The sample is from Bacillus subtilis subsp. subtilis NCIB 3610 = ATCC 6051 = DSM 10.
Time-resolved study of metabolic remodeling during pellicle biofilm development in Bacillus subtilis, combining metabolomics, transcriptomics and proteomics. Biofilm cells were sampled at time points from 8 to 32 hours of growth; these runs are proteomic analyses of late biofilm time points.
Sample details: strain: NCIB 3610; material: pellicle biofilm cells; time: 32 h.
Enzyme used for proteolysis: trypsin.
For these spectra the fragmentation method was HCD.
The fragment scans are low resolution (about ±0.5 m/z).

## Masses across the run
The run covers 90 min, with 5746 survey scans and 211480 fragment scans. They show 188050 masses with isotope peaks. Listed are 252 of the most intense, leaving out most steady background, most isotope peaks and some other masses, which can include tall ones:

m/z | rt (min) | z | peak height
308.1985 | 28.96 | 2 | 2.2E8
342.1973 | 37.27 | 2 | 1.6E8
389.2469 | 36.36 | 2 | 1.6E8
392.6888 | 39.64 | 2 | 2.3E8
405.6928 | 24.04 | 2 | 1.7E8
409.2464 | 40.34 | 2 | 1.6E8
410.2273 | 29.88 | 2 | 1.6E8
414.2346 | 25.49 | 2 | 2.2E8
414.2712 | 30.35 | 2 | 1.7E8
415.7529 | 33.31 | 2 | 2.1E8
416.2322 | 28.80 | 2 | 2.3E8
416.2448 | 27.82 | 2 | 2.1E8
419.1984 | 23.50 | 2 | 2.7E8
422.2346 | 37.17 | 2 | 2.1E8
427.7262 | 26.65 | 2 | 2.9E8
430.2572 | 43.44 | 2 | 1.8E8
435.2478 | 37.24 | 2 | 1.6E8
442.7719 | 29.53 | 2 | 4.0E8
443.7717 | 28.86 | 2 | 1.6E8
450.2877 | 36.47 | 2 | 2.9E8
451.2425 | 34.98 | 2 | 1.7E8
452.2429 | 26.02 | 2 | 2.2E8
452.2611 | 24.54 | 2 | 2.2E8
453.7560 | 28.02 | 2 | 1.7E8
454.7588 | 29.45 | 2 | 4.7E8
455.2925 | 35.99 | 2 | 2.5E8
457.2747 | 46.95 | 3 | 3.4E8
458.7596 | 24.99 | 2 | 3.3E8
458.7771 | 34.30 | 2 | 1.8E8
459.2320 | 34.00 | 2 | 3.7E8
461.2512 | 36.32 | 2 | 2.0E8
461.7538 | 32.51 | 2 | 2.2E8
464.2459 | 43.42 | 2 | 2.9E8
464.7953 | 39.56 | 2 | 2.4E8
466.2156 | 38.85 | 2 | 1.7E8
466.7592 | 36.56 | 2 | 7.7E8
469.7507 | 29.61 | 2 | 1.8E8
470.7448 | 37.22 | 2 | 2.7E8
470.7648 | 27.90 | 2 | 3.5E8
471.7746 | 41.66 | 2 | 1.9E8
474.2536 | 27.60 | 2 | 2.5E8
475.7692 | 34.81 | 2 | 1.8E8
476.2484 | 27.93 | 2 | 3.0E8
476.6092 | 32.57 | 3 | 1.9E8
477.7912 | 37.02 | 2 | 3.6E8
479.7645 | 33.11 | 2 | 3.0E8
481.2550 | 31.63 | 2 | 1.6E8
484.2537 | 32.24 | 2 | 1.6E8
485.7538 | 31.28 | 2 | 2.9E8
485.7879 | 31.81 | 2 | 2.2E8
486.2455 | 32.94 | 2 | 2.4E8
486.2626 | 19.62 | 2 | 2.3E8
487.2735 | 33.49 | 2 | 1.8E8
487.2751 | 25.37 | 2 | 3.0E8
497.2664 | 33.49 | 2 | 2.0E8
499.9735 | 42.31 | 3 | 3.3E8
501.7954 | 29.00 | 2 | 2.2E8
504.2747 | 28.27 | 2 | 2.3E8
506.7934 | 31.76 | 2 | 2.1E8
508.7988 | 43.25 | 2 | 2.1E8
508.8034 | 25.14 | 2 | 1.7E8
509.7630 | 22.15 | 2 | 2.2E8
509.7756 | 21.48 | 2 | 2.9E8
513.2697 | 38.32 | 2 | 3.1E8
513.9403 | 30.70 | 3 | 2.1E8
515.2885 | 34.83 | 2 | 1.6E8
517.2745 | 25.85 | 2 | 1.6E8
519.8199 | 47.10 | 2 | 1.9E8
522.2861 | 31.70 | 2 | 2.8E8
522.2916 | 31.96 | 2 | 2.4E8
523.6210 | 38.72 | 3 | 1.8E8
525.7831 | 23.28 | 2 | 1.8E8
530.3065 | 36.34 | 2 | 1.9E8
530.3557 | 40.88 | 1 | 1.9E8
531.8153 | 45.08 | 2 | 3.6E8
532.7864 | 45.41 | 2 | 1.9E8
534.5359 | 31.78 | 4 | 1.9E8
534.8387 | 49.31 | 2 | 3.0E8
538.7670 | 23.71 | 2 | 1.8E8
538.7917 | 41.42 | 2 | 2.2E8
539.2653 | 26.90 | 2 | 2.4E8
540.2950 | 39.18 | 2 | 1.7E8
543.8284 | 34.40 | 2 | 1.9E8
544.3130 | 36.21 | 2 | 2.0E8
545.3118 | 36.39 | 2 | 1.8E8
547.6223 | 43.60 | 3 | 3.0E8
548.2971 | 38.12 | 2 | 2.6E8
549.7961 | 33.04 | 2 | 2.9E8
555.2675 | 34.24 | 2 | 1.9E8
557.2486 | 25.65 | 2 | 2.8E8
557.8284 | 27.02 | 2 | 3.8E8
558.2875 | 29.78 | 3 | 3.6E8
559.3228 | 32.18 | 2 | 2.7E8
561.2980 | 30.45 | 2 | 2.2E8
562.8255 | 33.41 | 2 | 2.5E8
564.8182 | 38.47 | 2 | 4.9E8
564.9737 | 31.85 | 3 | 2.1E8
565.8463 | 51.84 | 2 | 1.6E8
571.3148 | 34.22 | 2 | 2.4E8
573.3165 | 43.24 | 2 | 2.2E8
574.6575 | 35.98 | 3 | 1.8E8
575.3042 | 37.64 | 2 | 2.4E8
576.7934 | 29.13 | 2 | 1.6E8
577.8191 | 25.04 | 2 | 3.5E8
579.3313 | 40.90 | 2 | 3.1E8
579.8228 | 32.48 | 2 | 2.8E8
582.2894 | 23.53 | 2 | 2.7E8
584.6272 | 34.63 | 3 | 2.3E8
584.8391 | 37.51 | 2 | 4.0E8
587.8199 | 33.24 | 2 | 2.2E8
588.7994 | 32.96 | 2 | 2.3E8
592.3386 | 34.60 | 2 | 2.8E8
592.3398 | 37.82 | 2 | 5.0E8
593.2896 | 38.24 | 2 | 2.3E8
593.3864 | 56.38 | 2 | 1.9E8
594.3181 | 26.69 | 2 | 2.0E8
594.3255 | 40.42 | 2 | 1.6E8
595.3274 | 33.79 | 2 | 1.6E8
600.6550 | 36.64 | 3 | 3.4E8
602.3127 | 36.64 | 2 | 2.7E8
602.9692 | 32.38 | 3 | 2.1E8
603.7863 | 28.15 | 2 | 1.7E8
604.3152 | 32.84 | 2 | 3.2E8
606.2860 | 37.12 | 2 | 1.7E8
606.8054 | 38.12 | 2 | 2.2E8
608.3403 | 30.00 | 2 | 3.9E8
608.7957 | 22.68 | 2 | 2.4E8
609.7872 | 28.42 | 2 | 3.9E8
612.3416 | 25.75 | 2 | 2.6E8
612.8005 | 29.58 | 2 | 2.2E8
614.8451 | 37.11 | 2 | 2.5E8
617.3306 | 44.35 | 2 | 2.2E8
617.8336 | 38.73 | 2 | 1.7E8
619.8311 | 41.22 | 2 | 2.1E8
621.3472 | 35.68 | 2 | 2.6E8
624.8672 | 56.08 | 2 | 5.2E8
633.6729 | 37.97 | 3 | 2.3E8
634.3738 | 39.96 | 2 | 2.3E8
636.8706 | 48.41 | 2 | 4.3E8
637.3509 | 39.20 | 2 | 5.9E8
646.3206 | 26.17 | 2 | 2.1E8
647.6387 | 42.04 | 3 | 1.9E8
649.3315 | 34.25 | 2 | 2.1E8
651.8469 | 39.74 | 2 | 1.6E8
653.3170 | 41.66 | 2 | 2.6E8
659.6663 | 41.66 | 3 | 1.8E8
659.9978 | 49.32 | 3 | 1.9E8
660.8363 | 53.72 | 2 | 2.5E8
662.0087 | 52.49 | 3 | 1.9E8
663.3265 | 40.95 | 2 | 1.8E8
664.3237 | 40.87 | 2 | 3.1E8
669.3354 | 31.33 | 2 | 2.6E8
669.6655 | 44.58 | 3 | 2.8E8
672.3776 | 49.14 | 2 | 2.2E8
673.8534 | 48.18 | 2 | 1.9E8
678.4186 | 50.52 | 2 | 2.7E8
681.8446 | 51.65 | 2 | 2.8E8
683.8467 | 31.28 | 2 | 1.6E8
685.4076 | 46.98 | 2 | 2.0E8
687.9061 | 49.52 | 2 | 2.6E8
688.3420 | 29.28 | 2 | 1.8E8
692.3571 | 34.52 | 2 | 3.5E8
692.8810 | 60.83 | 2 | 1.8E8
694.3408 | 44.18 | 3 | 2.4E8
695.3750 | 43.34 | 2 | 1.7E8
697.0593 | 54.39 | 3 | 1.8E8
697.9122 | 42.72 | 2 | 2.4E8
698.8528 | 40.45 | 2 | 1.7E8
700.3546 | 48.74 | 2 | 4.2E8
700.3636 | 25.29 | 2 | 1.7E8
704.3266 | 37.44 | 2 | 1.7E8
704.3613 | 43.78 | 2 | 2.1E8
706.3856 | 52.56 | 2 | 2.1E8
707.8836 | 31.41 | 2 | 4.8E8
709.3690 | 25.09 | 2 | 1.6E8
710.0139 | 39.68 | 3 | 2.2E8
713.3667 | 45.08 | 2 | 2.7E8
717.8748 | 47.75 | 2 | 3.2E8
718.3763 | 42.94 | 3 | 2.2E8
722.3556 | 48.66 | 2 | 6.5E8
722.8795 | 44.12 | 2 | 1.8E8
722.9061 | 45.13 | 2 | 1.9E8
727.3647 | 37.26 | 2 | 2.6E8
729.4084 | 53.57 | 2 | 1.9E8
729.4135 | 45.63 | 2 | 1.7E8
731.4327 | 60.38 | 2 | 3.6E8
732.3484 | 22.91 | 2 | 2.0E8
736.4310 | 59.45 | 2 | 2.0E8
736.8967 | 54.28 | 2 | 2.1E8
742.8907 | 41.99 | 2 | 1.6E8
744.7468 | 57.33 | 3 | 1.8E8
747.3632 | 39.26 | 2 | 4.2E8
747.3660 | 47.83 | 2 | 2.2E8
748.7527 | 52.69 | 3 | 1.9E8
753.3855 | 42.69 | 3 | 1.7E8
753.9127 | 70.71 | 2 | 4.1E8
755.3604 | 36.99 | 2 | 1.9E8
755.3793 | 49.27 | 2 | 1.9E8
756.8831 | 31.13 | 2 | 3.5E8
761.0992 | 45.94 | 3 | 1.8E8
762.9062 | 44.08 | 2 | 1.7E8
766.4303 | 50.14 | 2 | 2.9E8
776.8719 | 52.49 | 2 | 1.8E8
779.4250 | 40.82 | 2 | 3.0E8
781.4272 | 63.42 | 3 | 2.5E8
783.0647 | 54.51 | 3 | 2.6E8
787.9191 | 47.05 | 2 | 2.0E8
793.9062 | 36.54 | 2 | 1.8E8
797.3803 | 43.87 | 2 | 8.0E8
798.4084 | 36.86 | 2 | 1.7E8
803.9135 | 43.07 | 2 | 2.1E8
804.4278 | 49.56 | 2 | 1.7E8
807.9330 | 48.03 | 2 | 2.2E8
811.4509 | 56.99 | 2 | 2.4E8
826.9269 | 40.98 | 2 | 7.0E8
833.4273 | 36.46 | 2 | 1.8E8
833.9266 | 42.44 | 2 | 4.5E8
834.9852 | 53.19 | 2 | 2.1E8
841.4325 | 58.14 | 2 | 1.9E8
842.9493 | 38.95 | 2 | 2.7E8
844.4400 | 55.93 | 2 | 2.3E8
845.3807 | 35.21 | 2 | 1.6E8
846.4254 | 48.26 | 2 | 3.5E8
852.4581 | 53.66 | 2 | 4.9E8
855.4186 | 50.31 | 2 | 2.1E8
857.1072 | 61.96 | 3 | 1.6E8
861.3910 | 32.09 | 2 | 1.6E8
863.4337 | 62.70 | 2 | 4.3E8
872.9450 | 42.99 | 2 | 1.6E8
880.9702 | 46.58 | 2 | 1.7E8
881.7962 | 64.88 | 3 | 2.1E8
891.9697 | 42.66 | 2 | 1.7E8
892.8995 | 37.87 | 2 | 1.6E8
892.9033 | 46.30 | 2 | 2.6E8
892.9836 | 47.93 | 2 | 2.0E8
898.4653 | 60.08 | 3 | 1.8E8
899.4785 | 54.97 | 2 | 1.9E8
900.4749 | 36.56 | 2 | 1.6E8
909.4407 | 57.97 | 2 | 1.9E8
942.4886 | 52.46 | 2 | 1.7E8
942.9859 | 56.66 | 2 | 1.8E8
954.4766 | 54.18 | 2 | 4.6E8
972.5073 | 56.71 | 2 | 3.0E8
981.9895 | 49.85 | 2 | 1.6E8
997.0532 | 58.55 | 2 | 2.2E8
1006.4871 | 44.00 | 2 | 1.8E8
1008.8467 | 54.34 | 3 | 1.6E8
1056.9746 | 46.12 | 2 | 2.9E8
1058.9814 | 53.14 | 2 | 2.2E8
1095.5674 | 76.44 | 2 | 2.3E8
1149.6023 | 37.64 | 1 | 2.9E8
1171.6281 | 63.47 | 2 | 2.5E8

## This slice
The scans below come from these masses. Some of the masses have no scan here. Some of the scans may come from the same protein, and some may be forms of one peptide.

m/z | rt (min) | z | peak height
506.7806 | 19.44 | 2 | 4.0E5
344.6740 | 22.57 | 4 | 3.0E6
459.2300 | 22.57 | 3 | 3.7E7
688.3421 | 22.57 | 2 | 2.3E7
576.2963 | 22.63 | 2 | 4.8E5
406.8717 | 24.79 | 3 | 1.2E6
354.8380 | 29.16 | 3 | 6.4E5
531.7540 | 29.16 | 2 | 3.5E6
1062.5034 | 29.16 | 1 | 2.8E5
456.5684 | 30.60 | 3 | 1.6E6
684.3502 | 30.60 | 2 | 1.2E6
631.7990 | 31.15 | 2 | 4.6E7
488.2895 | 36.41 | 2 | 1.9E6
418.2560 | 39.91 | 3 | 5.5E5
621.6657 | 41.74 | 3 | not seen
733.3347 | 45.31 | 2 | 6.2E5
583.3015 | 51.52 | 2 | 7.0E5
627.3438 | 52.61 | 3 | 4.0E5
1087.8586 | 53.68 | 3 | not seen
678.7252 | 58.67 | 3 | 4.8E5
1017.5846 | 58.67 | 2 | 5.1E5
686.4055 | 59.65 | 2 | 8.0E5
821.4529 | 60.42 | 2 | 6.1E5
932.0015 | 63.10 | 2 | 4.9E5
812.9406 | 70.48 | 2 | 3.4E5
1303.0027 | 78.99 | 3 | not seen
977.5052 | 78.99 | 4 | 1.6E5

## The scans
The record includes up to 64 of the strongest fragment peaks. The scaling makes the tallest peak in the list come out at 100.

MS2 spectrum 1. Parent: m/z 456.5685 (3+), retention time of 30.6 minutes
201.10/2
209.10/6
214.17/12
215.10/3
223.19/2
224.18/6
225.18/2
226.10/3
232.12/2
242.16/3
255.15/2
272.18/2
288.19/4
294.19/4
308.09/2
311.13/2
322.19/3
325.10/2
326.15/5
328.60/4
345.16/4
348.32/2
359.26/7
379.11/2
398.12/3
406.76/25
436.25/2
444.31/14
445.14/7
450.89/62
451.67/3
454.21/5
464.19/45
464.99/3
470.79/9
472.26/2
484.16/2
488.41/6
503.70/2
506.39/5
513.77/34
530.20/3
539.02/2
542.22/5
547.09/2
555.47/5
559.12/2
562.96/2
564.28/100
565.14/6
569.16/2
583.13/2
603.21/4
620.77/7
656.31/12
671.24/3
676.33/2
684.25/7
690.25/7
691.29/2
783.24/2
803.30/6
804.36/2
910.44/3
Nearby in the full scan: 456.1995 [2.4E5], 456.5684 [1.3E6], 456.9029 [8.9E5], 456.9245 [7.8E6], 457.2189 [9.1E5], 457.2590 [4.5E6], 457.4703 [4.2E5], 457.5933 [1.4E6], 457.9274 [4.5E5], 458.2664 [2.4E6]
Candidates:
#1 ENIAHISDEALR (confidence 99%)
Source protein: Dihydrofolate synthase/folylpolyglutamate synthase (folC, Q05865)
Annotated peaks: precursor-H2O+++ 450.89 | y(8)++ 470.79 | y(6) 690.25 | y(3) 359.26 | y(7) 803.30 | y(9)++ 506.39 | y(2) 288.19 | y(5) 603.21 | y(7) isotope 804.36 | y(6) isotope 691.29

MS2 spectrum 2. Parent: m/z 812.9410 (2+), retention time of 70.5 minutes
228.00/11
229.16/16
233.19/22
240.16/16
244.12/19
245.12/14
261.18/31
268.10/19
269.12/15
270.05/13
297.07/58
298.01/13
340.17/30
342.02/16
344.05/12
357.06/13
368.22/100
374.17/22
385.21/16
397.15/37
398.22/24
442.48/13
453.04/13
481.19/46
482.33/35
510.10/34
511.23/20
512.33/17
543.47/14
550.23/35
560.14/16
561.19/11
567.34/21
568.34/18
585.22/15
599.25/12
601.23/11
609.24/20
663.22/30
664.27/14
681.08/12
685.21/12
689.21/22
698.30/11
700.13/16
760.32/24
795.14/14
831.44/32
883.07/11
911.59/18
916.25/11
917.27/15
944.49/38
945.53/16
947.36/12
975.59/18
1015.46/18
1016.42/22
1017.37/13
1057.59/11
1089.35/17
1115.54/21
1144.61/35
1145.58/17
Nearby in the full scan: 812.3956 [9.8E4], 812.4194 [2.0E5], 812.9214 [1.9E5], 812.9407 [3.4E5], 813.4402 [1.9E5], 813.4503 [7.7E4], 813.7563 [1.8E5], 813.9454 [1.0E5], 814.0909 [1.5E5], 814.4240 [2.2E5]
Candidates:
#1 (pyro)-QNAALSILAAEWLNK (confidence 99%)
Source protein: Dihydrofolate synthase/folylpolyglutamate synthase (folC, Q05865)
Annotated peaks: b(4) 368.22 | b(3) 297.07 | b(5) 481.19 | y(8) 944.49 | b(6)-H2O 550.23 | y(10) 1144.61 | y(7) 831.44 | y(2) 261.18 | a(4) 340.17 | b(7)-H2O 663.22 | y(6) 760.32 | y(3) 374.17 | y(5) 689.21 | y(2)-NH3 244.12 | y(10) isotope 1145.58 | y(4) 560.14 | y(8) isotope 945.53 | y(9) 1057.59

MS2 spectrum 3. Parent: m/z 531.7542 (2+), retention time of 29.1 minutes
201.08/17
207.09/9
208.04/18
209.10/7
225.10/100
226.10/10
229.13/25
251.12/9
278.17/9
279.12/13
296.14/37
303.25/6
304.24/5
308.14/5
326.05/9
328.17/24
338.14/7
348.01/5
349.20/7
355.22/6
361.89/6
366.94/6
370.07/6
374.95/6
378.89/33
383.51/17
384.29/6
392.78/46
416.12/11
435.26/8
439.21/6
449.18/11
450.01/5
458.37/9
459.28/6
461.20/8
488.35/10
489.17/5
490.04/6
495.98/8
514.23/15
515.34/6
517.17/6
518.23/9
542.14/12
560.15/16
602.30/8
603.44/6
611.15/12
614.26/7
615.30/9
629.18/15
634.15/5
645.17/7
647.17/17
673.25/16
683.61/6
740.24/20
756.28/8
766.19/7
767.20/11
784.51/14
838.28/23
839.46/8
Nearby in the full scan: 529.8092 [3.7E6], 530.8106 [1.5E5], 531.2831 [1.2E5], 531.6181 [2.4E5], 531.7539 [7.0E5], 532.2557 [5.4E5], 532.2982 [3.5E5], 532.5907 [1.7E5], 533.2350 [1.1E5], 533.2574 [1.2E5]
Candidates:
#1 SHAYTSHLF (confidence 99%)
Source protein: Large ribosomal subunit protein bL35 (rpmI, P55874)
Annotated peaks: b(2) 225.10 | b(7)++ 392.78 | b(3) 296.14 | y(7) 838.28 | b(6) 647.17 | b(5) 560.15 | b(6)-H2O 629.18 | y(2) 279.12 | b(5)-H2O 542.14 | y(3) 416.12 | y(6) 767.20 | y(8)++ 488.35 | b(2)-H2O 207.09 | y(7) isotope 839.46 | a(7) 756.28 | b(7)-H2O 766.19

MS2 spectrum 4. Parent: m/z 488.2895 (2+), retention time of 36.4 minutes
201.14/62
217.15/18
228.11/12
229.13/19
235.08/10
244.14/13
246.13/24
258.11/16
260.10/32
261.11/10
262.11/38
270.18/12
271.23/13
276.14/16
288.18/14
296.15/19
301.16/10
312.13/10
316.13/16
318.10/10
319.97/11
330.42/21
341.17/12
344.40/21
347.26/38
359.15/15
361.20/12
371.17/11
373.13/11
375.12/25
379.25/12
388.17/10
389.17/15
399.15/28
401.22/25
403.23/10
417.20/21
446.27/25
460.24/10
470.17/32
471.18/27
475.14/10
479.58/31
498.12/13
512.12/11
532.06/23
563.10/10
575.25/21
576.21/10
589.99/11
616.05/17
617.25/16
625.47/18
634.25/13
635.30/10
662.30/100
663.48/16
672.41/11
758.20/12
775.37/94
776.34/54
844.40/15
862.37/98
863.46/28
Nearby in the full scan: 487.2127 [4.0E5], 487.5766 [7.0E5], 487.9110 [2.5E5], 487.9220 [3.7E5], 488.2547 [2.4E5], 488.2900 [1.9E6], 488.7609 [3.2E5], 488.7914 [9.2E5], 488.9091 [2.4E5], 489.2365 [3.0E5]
Candidates:
#1 LSLSEVTVK (confidence 99%)
Source protein: UPF0754 membrane protein YheB (yheB, O07543)
Annotated peaks: y(6) 662.30 | y(8) 862.37 | y(7) 775.37 | b(2) 201.14 | y(7) isotope 776.34 | y(3) 347.26 | precursor-H2O++ 479.58 | y(8) isotope 863.46 | b(4) 401.22 | y(4) 446.27 | y(2) 246.13 | y(5) 575.25 | y(2)-NH3 229.13 | b(3)-H2O 296.15 | y(6) isotope 663.48 | y(8)-H2O 844.40 | y(5)++ 288.18 | y(2)-H2O 228.11 | y(7)++ 388.17 | y(5) isotope 576.21

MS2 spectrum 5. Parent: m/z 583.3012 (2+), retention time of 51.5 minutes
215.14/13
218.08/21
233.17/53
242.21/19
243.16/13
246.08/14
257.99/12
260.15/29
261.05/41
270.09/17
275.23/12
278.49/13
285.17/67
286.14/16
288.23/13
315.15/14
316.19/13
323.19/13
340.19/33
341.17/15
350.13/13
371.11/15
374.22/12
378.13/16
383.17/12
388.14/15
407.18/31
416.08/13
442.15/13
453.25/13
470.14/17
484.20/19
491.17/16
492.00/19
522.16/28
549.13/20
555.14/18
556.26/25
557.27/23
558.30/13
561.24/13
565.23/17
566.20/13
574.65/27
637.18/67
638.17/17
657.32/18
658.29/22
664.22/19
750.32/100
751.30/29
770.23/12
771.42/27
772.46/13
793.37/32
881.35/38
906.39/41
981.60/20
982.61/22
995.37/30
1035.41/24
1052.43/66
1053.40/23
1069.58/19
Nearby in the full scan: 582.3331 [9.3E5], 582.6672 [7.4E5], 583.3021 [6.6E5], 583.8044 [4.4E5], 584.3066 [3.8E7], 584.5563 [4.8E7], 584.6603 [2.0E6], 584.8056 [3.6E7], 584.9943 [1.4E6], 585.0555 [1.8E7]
Candidates:
#1 LGNMIDDFLK (confidence 99%)
Source protein: UPF0754 membrane protein YheB (yheB, O07543)
Annotated peaks: y(6) 750.32 | y(5) 637.18 | b(3) 285.17 | y(9) 1052.43 | b(8) 906.39 | y(7) 881.35 | y(3) 407.18 | y(8) 995.37 | y(6) isotope 751.30 | y(2) 260.15 | y(4) 522.16 | y(9)-NH3 1035.41 | y(9) isotope 1053.40 | y(5) isotope 638.17 | a(4) 388.14 | b(4) 416.08

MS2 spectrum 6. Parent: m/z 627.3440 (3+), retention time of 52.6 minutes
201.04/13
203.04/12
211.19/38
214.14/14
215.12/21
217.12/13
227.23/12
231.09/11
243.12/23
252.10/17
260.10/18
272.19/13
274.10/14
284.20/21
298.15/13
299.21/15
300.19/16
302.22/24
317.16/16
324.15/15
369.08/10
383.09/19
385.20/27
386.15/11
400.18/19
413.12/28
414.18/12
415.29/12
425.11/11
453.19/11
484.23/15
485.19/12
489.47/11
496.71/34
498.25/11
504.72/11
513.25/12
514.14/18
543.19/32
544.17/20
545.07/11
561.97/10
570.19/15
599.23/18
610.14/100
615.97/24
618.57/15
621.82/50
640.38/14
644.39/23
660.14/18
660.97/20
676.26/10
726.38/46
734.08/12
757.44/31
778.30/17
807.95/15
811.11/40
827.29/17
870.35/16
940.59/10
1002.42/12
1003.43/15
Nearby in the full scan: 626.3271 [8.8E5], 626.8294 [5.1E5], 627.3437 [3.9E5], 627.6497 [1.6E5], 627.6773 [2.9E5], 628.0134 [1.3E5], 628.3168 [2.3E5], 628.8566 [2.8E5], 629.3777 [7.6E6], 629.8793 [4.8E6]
Candidates:
#1 QMGLMVVNHLLTPEGIK (confidence 99%)
Source protein: UPF0754 membrane protein YheB (yheB, O07543)
Annotated peaks: y(13)++ 726.38 | y(15)++ or b(15)++ 811.11 | b(9)-H2O++ 496.71 | y(5) 543.19 | y(7) 757.44 | b(4)-NH3 413.12 | y(6) 644.39 | y(2)-NH3 or b(2)-NH3 243.12 | y(2) or b(2) 260.10 | b(6) or y(12)++ 660.14 | y(3)-NH3 or b(3)-NH3 300.19 | y(8) 870.35 | y(3) or b(3) 317.16 | y(3)-H2O or b(3)-H2O 299.21

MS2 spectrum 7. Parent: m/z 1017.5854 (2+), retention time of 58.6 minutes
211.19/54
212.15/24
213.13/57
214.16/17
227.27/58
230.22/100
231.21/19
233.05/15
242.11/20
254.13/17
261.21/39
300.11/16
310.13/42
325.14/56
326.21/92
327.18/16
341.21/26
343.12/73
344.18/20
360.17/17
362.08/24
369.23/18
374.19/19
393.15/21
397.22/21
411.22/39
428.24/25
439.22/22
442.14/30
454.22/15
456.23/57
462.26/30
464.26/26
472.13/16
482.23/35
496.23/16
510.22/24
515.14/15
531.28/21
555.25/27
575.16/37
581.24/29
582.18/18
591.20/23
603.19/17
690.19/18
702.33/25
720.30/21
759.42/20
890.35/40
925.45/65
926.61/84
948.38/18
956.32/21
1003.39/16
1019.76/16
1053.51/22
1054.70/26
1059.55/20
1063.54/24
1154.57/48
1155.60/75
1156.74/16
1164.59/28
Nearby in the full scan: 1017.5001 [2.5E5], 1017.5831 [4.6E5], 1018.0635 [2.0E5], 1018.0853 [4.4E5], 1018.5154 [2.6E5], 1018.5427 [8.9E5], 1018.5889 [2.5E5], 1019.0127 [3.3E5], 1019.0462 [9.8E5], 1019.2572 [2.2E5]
Candidates:
#1 EGIPIVTAVTQPEALQVIR (confidence 90%)
Source protein: Dihydrofolate synthase/folylpolyglutamate synthase (folC, Q05865)
Annotated peaks: y(8) 925.45 | y(10) 1154.57 | a(6) 581.24 | b(5) 510.22 | y(9) 1053.51 | b(4) 397.22 | a(4) or y(3)-H2O 369.23 | b(3) 300.11 | y(4) 515.14

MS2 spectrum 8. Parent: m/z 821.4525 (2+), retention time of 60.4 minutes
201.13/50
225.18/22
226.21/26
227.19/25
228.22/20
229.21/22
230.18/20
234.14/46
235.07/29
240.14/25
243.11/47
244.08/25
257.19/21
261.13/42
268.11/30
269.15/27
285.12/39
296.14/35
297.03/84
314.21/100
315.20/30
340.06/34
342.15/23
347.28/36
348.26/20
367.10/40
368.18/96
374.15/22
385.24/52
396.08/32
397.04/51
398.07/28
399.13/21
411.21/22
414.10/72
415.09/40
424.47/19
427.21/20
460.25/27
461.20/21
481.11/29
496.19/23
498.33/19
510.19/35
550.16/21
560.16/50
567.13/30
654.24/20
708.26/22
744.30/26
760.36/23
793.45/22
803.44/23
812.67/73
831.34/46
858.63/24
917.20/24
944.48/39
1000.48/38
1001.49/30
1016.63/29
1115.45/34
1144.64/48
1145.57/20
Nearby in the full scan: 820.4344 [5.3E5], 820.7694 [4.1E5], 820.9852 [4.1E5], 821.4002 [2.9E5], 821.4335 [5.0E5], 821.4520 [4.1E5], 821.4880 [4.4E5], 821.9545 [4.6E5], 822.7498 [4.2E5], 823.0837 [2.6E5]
Against scan 2, this peptide measures about 17.02 Da heavier. Shared peaks include that scan's y(2), y(3), y(4), y(6), y(7), y(8) and y(10). Shifted by that mass: that scan's b(3) to 314.21, b(4) to 385.24, b(5) to 498.33.
Candidates:
#1 QNAALSILAAEWLNK (confidence 99%)
Source protein: Dihydrofolate synthase/folylpolyglutamate synthase (folC, Q05865)
Annotated peaks: b(3) 314.21 | b(4)-NH3 368.18 | precursor-H2O++ 812.67 | b(4) 385.24 | y(4) 560.16 | y(10) 1144.64 | b(2) 243.11 | y(7) 831.34 | y(2) 261.13 | b(4)-H2O 367.10 | y(8) 944.48 | b(3)-H2O 296.14 | b(2)-NH3 226.21 | y(6) 760.36 | b(8)-H2O 793.45 | b(2)-H2O 225.18 | y(3) 374.15 | y(10) isotope 1145.57 | b(5) 498.33

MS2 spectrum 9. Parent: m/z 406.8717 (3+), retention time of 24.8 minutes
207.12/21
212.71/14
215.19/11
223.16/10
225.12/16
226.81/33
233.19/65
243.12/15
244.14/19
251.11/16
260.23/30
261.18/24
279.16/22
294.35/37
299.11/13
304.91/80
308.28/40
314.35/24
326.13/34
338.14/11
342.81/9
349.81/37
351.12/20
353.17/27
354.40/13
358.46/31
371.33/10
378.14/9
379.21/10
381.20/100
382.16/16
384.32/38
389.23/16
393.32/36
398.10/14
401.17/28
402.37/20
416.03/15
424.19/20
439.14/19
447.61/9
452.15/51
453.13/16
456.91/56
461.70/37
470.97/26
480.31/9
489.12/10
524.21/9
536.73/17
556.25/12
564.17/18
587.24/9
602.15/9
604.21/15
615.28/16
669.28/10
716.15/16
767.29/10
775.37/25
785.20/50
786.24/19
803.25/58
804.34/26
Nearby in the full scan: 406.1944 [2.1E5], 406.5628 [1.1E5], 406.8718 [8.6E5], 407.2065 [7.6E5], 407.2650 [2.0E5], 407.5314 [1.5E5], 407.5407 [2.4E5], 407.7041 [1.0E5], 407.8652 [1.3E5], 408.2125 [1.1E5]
Against scan 3, this peptide measures about 156.10 Da heavier. Recurring here: scan 3's y(2), y(3) and y(6). Moved by the same mass, divided by the ion's charge: that scan's b(2) to 381.20 (b(3) here), b(3) to 452.15 (b(4) here), b(6) to 803.25 (b(7) here), b(7)++ to 470.97 (b(8)++ here).
Candidates:
#1 RSHAYTSHLF (confidence 98%)
Source protein: Large ribosomal subunit protein bL35 (rpmI, P55874)
Annotated peaks: b(3) 381.20 | b(7) 803.25 | b(4) 452.15 | b(5)++ 308.28 | y(6)++ 384.32 | y(8)+++ 326.13 | b(4)++ 226.81 | b(6)++ 358.46 | precursor-H2O+++ 401.17 | a(3) 353.17 | b(8)++ 470.97 | b(7) isotope 804.34 | y(2) 279.16 | b(2) 244.14 | b(3) isotope 382.16 | b(4) isotope 453.13 | b(5) 615.28 | y(3) 416.03 | y(5) 604.21 | y(6) 767.29

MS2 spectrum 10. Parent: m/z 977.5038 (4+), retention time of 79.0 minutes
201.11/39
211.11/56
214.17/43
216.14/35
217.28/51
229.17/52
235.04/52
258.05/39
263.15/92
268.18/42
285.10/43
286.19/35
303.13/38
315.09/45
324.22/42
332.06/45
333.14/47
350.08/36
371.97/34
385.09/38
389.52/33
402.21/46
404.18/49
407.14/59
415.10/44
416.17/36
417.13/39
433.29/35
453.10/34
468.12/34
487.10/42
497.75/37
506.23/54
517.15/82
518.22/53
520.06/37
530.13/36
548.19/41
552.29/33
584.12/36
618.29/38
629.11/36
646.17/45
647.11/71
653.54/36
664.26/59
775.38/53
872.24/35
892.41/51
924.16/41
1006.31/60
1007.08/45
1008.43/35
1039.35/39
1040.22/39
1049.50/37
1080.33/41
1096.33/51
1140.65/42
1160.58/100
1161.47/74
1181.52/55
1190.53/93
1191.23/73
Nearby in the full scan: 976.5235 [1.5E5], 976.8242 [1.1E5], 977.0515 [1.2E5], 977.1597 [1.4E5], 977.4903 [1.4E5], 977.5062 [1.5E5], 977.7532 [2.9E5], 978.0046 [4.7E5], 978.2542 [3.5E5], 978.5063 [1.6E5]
Candidates:
#1 FDSTNVVEPLLTVITSIGHDHMNILGNTIEEIAGEK (confidence 90%)
Source protein: Dihydrofolate synthase/folylpolyglutamate synthase (folC, Q05865)
Annotated peaks: y(11) 1160.58 | y(22)++ 1190.53 | b(2) 263.15 | y(5) 517.15 | y(11) isotope 1161.47 | b(6) 664.26 | y(7) 775.38 | a(2) 235.04 | b(8) 892.41 | y(20)++ 1096.33 | y(4) 404.18 | y(3) 333.14 | b(3) 350.08

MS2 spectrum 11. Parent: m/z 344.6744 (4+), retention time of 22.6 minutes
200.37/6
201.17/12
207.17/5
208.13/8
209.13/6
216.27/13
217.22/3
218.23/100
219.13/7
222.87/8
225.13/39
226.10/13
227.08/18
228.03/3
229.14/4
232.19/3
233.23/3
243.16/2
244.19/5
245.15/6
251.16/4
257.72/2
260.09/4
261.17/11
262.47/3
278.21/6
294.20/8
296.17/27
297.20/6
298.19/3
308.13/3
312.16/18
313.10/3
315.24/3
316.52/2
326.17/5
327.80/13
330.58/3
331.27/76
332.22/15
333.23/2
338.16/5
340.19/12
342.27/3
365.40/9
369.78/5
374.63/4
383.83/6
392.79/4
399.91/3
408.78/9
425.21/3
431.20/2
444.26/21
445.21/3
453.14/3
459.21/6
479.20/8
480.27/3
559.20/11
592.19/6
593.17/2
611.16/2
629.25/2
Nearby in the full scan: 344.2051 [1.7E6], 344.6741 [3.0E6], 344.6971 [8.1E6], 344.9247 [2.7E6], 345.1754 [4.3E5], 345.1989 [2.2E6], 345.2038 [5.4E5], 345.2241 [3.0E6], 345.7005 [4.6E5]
Candidates:
#1 SHAYTSHLFANK (confidence 99%)
Source protein: Large ribosomal subunit protein bL35 (rpmI, P55874)
Annotated peaks: b(2) 225.13 | b(3) 296.17 | y(3) 332.22 | precursor-H2O++++ 340.19 | y(2) 261.17 | y(7)++ 408.78 | y(6)++ 365.40 | y(4) 479.20 | b(4) 459.21 | y(4) isotope 480.27

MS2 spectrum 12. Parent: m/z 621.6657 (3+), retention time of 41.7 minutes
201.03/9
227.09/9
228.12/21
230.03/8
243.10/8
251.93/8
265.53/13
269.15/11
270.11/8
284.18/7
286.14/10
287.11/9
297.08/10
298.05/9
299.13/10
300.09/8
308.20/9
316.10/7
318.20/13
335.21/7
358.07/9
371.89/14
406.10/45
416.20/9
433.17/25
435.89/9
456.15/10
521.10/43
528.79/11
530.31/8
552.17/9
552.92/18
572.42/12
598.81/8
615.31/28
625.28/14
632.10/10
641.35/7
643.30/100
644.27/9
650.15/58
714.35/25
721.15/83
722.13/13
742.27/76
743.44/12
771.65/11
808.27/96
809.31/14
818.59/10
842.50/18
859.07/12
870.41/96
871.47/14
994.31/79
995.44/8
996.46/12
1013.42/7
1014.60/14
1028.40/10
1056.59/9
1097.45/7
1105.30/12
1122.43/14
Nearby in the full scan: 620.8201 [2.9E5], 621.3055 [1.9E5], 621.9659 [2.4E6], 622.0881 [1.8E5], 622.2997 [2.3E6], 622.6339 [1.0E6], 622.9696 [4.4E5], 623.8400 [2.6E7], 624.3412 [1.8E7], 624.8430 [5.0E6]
Candidates:
#1 (pyro)-QMGLMVVNHLLTPEGIK (confidence 75%)
#2 none of these (confidence 25%)
Source protein: UPF0754 membrane protein YheB (yheB, O07543), if the peptide is right
Annotated peaks: b(6) 643.30 | y(8) 870.41 | b(7) 742.27 | a(7) 714.35 | y(8) isotope 871.47 | b(6)-H2O 625.28 | b(7) isotope 743.44 | b(16)++ 859.07 | y(3)-H2O 299.13 | y(8)++ 435.89 | b(2) or y(2)-NH3 243.10

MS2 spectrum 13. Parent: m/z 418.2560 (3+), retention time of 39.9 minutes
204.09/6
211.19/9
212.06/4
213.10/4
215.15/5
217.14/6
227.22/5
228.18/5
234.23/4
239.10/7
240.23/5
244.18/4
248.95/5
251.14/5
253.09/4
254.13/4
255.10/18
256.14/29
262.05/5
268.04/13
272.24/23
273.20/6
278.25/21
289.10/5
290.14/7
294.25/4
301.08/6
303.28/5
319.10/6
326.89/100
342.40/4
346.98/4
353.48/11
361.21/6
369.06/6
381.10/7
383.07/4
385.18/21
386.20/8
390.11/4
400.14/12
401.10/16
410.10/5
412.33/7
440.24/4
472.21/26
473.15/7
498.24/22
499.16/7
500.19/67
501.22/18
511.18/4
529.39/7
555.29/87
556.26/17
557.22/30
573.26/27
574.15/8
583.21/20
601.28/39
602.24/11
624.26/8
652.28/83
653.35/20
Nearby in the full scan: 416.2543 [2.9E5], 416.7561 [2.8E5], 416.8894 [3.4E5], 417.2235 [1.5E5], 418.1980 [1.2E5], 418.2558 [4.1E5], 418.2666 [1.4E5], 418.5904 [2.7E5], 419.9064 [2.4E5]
Candidates:
#1 RVPFTPGLIPR (confidence 99%)
Source protein: UPF0754 membrane protein YheB (yheB, O07543)
Annotated peaks: y(6)++ 326.89 | y(5) 555.29 | y(6) 652.28 | b(4) 500.19 | b(5) 601.28 | b(2) 256.14 | a(4) 472.21 | y(2) 272.24 | y(4) 498.24 | y(3) 385.18 | y(5)++ 278.25 | y(6) isotope 653.35 | b(4) isotope 501.22 | y(2)-NH3 255.10 | y(5) isotope 556.26 | b(5) isotope 602.24 | y(3) isotope 386.20 | b(2)-NH3 239.10 | y(2)-H2O 254.13

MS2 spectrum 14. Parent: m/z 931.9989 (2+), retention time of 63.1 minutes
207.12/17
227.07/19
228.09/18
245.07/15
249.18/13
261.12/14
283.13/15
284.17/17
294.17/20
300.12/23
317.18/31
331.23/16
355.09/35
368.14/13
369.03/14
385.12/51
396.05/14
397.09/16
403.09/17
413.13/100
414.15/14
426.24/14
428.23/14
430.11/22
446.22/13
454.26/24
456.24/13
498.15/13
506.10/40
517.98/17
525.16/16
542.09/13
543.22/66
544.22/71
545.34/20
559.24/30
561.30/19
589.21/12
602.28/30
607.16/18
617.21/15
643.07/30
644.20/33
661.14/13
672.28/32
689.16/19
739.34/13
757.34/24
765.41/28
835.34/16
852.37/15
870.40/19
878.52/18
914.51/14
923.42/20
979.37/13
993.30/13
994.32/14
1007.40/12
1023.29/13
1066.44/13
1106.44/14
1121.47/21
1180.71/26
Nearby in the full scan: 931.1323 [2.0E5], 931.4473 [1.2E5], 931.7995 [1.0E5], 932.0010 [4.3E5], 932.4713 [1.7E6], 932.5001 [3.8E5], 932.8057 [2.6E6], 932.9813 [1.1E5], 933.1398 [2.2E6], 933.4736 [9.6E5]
Against scan 6, this peptide measures about 17.03 Da lighter. The peaks in common include scan 6's y(5), y(6), y(7) and y(8).
Candidates:
#1 (pyro)-QMGLMVVNHLLTPEGIK (confidence 99%)
Source protein: UPF0754 membrane protein YheB (yheB, O07543)
Annotated peaks: b(4) 413.13 | b(5) 544.22 | y(5) 543.22 | a(4) 385.12 | y(6) 644.20 | y(3) 317.18 | b(6) 643.07 | y(7) 757.34 | b(3) or y(3)-NH3 300.12 | y(10) 1121.47 | b(5) isotope 545.34 | y(8) 870.40 | y(10)++ 561.30 | y(5)-H2O 525.16 | b(3)-NH3 283.13 | b(4) isotope 414.15 | b(4)-NH3 396.05 | y(4)-H2O 428.23 | b(10) 1106.44 | y(4) 446.22 | b(9) 993.30 | y(7)-H2O 739.34 | y(9) 1007.40

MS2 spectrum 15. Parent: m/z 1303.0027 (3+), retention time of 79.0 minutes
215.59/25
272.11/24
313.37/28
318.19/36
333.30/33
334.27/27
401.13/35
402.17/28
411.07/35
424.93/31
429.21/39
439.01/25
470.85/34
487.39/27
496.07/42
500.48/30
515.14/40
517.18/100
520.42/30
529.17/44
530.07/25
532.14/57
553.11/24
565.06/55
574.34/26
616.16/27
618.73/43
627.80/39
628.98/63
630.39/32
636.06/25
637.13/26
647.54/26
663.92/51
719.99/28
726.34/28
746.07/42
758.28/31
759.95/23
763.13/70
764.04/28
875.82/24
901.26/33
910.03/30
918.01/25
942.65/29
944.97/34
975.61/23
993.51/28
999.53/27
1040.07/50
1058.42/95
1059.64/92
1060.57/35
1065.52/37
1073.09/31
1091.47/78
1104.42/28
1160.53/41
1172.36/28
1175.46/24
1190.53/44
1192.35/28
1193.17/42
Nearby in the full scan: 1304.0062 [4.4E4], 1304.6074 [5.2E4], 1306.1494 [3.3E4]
The same neutral mass as scan 10, at another charge and at about the same time. Shared peaks include scan 10's y(5), y(11) and y(22)++.
Candidates:
#1 FDSTNVVEPLLTVITSIGHDHMNILGNTIEEIAGEK (confidence 90%)
Source protein: Dihydrofolate synthase/folylpolyglutamate synthase (folC, Q05865)
Annotated peaks: y(5) 517.18 | b(7) 763.13 | b(5) 565.06 | y(22)++ 1190.53 | y(11) 1160.53 | y(17)++ 942.65 | b(7) isotope 764.04 | b(33)+++ 1192.35 | y(12)++ 637.13 | a(6) 636.06

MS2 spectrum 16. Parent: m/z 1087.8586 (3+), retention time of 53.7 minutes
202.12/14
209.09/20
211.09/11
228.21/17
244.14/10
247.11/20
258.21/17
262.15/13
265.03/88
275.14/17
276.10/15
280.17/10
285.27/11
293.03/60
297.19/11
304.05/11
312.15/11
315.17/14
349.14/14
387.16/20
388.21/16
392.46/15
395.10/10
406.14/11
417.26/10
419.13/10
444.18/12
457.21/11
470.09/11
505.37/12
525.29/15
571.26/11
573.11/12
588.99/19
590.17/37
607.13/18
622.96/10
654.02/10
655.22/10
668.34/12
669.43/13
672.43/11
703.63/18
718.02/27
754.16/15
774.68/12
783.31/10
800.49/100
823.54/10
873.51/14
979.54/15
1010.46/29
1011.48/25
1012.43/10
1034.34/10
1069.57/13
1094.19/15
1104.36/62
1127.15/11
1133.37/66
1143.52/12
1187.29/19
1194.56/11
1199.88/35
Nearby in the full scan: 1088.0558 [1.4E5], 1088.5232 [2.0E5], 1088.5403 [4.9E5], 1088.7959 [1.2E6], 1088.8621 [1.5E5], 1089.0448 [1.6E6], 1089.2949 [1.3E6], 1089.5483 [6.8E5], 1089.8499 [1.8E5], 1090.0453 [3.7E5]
Candidates:
#1 HAAPFQSLHDAC(cam)VIFNEEALPAGEQFSFK via the M+1 peak (confidence 75%)
#2 none of these (confidence 25%)
Source protein: Dihydrofolate synthase/folylpolyglutamate synthase (folC, Q05865), if the peptide is right
Annotated peaks: y(4)++ 265.03 | b(10) 1104.36 | y(9) 1010.46 | b(13)++ 718.02 | b(2) 209.09 | b(3)-H2O 262.15 | b(19)++ 1069.57 | b(12)++ 668.34 | y(8)++ 457.21 | y(11) 1194.56 | b(3) 280.17

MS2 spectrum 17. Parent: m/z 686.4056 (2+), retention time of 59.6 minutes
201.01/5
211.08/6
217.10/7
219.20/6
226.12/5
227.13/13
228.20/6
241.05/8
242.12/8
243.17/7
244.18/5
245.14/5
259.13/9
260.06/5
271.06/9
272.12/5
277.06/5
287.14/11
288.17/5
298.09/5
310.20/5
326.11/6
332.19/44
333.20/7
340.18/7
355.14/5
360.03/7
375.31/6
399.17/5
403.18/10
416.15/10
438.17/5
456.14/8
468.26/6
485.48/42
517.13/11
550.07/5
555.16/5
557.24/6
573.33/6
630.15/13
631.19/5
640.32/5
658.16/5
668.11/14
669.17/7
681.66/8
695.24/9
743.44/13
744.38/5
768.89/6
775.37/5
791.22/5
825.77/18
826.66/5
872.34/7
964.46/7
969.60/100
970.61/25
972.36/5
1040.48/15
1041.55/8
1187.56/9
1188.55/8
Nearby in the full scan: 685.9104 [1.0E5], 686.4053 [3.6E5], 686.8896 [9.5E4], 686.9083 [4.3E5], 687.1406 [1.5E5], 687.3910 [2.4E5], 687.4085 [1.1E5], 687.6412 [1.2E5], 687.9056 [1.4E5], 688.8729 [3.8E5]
Candidates:
#1 ALFAPELLTGLAR (confidence 50%)
#2 ALFAPEIITGLAR (confidence 50%)
Mass alone cannot separate the I and L versions.
Source protein: Uncharacterized carboxylase YngE (yngE, O31825)
Annotated peaks for the first candidate: y(9) 969.60 | b(3) 332.19 | y(9)++ 485.48 | y(9) isotope 970.61 | y(10) 1040.48 | y(6) 630.15 | y(7) 743.44 | y(5) 517.13 | y(4) 416.15 | b(4) 403.18 | y(11) 1187.56 | y(11) isotope 1188.55 | y(10) isotope 1041.55 | y(8) 872.34 | y(6) isotope 631.19 | y(4)-NH3 399.17 | y(7) isotope 744.38

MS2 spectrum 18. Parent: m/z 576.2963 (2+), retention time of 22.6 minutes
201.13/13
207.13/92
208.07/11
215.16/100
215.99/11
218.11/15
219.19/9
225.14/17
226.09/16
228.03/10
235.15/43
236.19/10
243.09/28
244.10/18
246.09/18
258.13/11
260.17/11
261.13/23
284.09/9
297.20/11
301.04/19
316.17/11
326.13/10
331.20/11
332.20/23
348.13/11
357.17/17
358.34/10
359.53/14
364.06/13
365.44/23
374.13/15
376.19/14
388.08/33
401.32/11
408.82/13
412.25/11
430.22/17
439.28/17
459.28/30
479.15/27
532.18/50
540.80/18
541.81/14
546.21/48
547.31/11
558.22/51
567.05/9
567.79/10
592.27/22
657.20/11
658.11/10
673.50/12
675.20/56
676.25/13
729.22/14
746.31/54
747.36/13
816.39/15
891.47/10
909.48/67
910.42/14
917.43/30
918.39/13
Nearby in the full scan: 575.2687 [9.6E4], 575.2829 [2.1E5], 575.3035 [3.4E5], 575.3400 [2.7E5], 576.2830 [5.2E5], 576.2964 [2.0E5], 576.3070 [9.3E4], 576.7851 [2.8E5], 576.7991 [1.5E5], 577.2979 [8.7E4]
Against scan 11, this peptide measures about 224.09 Da lighter. Recurring here: that scan's y(2), y(3), y(4) and y(7)++. Moved by the same mass: that scan's b(4) to 235.15 (b(2) here).
Candidates:
#1 AYTSHLFANK (confidence 99%)
Source protein: Large ribosomal subunit protein bL35 (rpmI, P55874)
Annotated peaks: a(2) 207.13 | b(2) 235.15 | y(8) 917.43 | y(8)++ 459.28 | y(2)-H2O 243.09 | y(4) 479.15 | y(3) 332.20 | y(2) 261.13 | y(5) 592.27 | y(9)++ 540.80 | y(7) 816.39 | y(7)++ 408.82 | y(8) isotope 918.39 | b(8) 891.47

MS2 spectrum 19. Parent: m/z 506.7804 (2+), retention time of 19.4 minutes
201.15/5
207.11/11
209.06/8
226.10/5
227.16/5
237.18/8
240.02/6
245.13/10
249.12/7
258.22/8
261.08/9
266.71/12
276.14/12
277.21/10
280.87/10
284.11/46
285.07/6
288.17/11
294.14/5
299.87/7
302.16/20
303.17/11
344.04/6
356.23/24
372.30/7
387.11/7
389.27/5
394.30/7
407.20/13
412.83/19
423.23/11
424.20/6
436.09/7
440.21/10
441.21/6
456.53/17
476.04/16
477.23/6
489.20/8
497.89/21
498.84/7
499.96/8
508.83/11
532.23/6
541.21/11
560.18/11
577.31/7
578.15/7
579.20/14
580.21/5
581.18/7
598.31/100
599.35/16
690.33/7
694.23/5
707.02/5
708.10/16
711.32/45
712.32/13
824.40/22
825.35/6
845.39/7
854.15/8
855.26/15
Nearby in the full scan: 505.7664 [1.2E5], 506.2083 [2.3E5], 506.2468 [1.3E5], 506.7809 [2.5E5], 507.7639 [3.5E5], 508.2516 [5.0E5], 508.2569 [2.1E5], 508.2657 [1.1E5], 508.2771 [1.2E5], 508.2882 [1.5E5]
Candidates:
#1 TSLIGTHQR (confidence 99%)
Source protein: Dihydrofolate synthase/folylpolyglutamate synthase (folC, Q05865)
Annotated peaks: y(5) 598.31 | b(3)-H2O 284.11 | y(6) 711.32 | y(7) 824.40 | precursor-H2O++ 497.89 | b(3) 302.16 | y(7)++ 412.83 | y(5) isotope 599.35 | y(6) isotope 712.32 | y(2) 303.17 | y(4) 541.21 | y(3) 440.21 | y(5)-NH3 581.18 | y(7) isotope 825.35 | y(6)-NH3 694.23

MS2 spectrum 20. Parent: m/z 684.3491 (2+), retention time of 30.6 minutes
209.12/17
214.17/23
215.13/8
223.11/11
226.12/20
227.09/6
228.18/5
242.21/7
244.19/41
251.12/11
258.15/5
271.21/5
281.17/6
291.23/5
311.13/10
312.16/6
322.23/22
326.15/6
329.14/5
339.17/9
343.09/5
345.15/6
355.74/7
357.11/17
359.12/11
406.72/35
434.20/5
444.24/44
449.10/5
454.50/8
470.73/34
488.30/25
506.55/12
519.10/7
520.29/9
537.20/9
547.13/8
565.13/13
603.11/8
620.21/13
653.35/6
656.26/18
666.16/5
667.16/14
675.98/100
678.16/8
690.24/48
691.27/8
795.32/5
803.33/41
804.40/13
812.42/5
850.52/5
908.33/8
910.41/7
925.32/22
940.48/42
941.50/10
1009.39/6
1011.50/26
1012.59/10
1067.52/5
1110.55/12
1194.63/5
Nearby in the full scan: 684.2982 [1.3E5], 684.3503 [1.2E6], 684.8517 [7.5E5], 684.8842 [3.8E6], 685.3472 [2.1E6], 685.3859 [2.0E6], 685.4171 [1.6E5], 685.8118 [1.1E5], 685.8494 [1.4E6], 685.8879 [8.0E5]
The same neutral mass as scan 1, in a different charge state and at about the same time. Recurring here: that scan's y(3), y(5), y(6), y(7), y(8)++ and y(9)++.
Candidates:
#1 ENIAHISDEALR (confidence 99%)
Source protein: Dihydrofolate synthase/folylpolyglutamate synthase (folC, Q05865)
Annotated peaks: y(6) 690.24 | y(8) 940.48 | y(7) 803.33 | b(2) 244.19 | y(8)++ 470.73 | y(9) 1011.50 | y(4) 488.30 | b(2)-H2O 226.12 | b(3) 357.11 | b(5) 565.13 | y(7) isotope 804.40 | y(11)++ 620.21 | y(9)++ 506.55 | y(3) 359.12 | y(8) isotope 941.50 | y(9) isotope 1012.59 | b(3)-H2O 339.17 | a(5) 537.20 | y(5) 603.11 | b(5)-H2O 547.13 | b(6) 678.16 | y(6) isotope 691.27 | b(9) 1009.39 | a(3) 329.14 | y(2)-NH3 271.21

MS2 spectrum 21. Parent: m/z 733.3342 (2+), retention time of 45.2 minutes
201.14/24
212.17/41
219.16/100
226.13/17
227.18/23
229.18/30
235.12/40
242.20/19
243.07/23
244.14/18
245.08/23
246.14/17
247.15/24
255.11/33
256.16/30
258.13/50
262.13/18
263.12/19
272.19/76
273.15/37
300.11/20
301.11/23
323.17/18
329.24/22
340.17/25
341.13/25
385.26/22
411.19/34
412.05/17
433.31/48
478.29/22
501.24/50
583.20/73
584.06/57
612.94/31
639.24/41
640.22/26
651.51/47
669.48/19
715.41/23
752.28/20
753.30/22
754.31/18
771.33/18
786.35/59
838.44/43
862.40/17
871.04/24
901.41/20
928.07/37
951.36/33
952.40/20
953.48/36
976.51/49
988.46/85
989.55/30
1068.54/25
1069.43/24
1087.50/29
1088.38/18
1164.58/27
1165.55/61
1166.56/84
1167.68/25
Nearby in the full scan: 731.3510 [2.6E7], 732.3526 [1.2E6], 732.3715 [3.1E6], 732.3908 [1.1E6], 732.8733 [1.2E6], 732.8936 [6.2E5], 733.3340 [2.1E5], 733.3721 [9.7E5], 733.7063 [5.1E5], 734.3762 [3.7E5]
Candidates:
#1 AADAWISSWTDDK (confidence 90%)
Source protein: UPF0754 membrane protein YheB (yheB, O07543)
Annotated peaks: b(9) 988.46 | b(3) 258.13 | y(7) 838.44 | y(8) 951.36 | b(9) isotope 989.55 | b(7) 715.41 | a(4) 301.11 | y(2)-NH3 245.08 | y(4) 478.29 | b(4) 329.24 | y(8) isotope 952.40 | y(2) 262.13

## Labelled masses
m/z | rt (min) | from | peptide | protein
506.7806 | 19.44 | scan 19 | TSLIGTHQR | folC
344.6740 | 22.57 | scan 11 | SHAYTSHLFANK | rpmI
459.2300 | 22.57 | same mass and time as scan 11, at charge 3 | SHAYTSHLFANK | rpmI
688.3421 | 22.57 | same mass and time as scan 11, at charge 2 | SHAYTSHLFANK | rpmI
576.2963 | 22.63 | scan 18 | AYTSHLFANK | rpmI
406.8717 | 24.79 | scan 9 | RSHAYTSHLF | rpmI
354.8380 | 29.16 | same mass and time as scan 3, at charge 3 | SHAYTSHLF | rpmI
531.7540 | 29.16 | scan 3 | SHAYTSHLF | rpmI
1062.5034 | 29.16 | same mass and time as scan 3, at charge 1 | SHAYTSHLF | rpmI
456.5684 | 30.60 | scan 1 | ENIAHISDEALR | folC
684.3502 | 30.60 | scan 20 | ENIAHISDEALR | folC
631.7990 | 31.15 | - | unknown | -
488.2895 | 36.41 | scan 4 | LSLSEVTVK | yheB
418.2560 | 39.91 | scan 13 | RVPFTPGLIPR | yheB
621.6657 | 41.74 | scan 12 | (pyro)-QMGLMVVNHLLTPEGIK (uncertain) | yheB, if the peptide is right
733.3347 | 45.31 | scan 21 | AADAWISSWTDDK | yheB
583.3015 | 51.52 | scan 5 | LGNMIDDFLK | yheB
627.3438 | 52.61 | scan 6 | QMGLMVVNHLLTPEGIK | yheB
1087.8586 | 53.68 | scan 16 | HAAPFQSLHDAC(cam)VIFNEEALPAGEQFSFK via the M+1 peak (uncertain) | folC, if the peptide is right
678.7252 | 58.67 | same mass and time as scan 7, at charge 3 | EGIPIVTAVTQPEALQVIR | folC
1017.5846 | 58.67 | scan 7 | EGIPIVTAVTQPEALQVIR | folC
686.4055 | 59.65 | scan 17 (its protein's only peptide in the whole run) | ALFAPELLTGLAR (I or L uncertain) | yngE (rests on one peptide)
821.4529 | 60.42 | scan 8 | QNAALSILAAEWLNK | folC
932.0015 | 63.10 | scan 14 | (pyro)-QMGLMVVNHLLTPEGIK | yheB
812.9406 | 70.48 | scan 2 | (pyro)-QNAALSILAAEWLNK | folC
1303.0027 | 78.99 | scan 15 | FDSTNVVEPLLTVITSIGHDHMNILGNTIEEIAGEK | folC
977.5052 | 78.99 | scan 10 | FDSTNVVEPLLTVITSIGHDHMNILGNTIEEIAGEK | folC

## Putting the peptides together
- Scans 1, 2, 7, 8, 10, 15, 19 and 20: 5 peptides of Dihydrofolate synthase/folylpolyglutamate synthase (folC, Q05865). These scans cover residues 152-187, 193-211 and 256-291 of its 430 residues. Scan 16 may belong here too.
- Scans 3, 9, 11 and 18: 4 peptides of Large ribosomal subunit protein bL35 (rpmI, P55874). These scans cover residues 24-36 of its 66 residues.
- Scans 4, 5, 6, 13, 14 and 21: 5 peptides of UPF0754 membrane protein YheB (yheB, O07543). These scans cover residues 42-52, 60-76, 99-107, 121-133 and 186-195 of its 377 residues. Scan 12 may belong here too.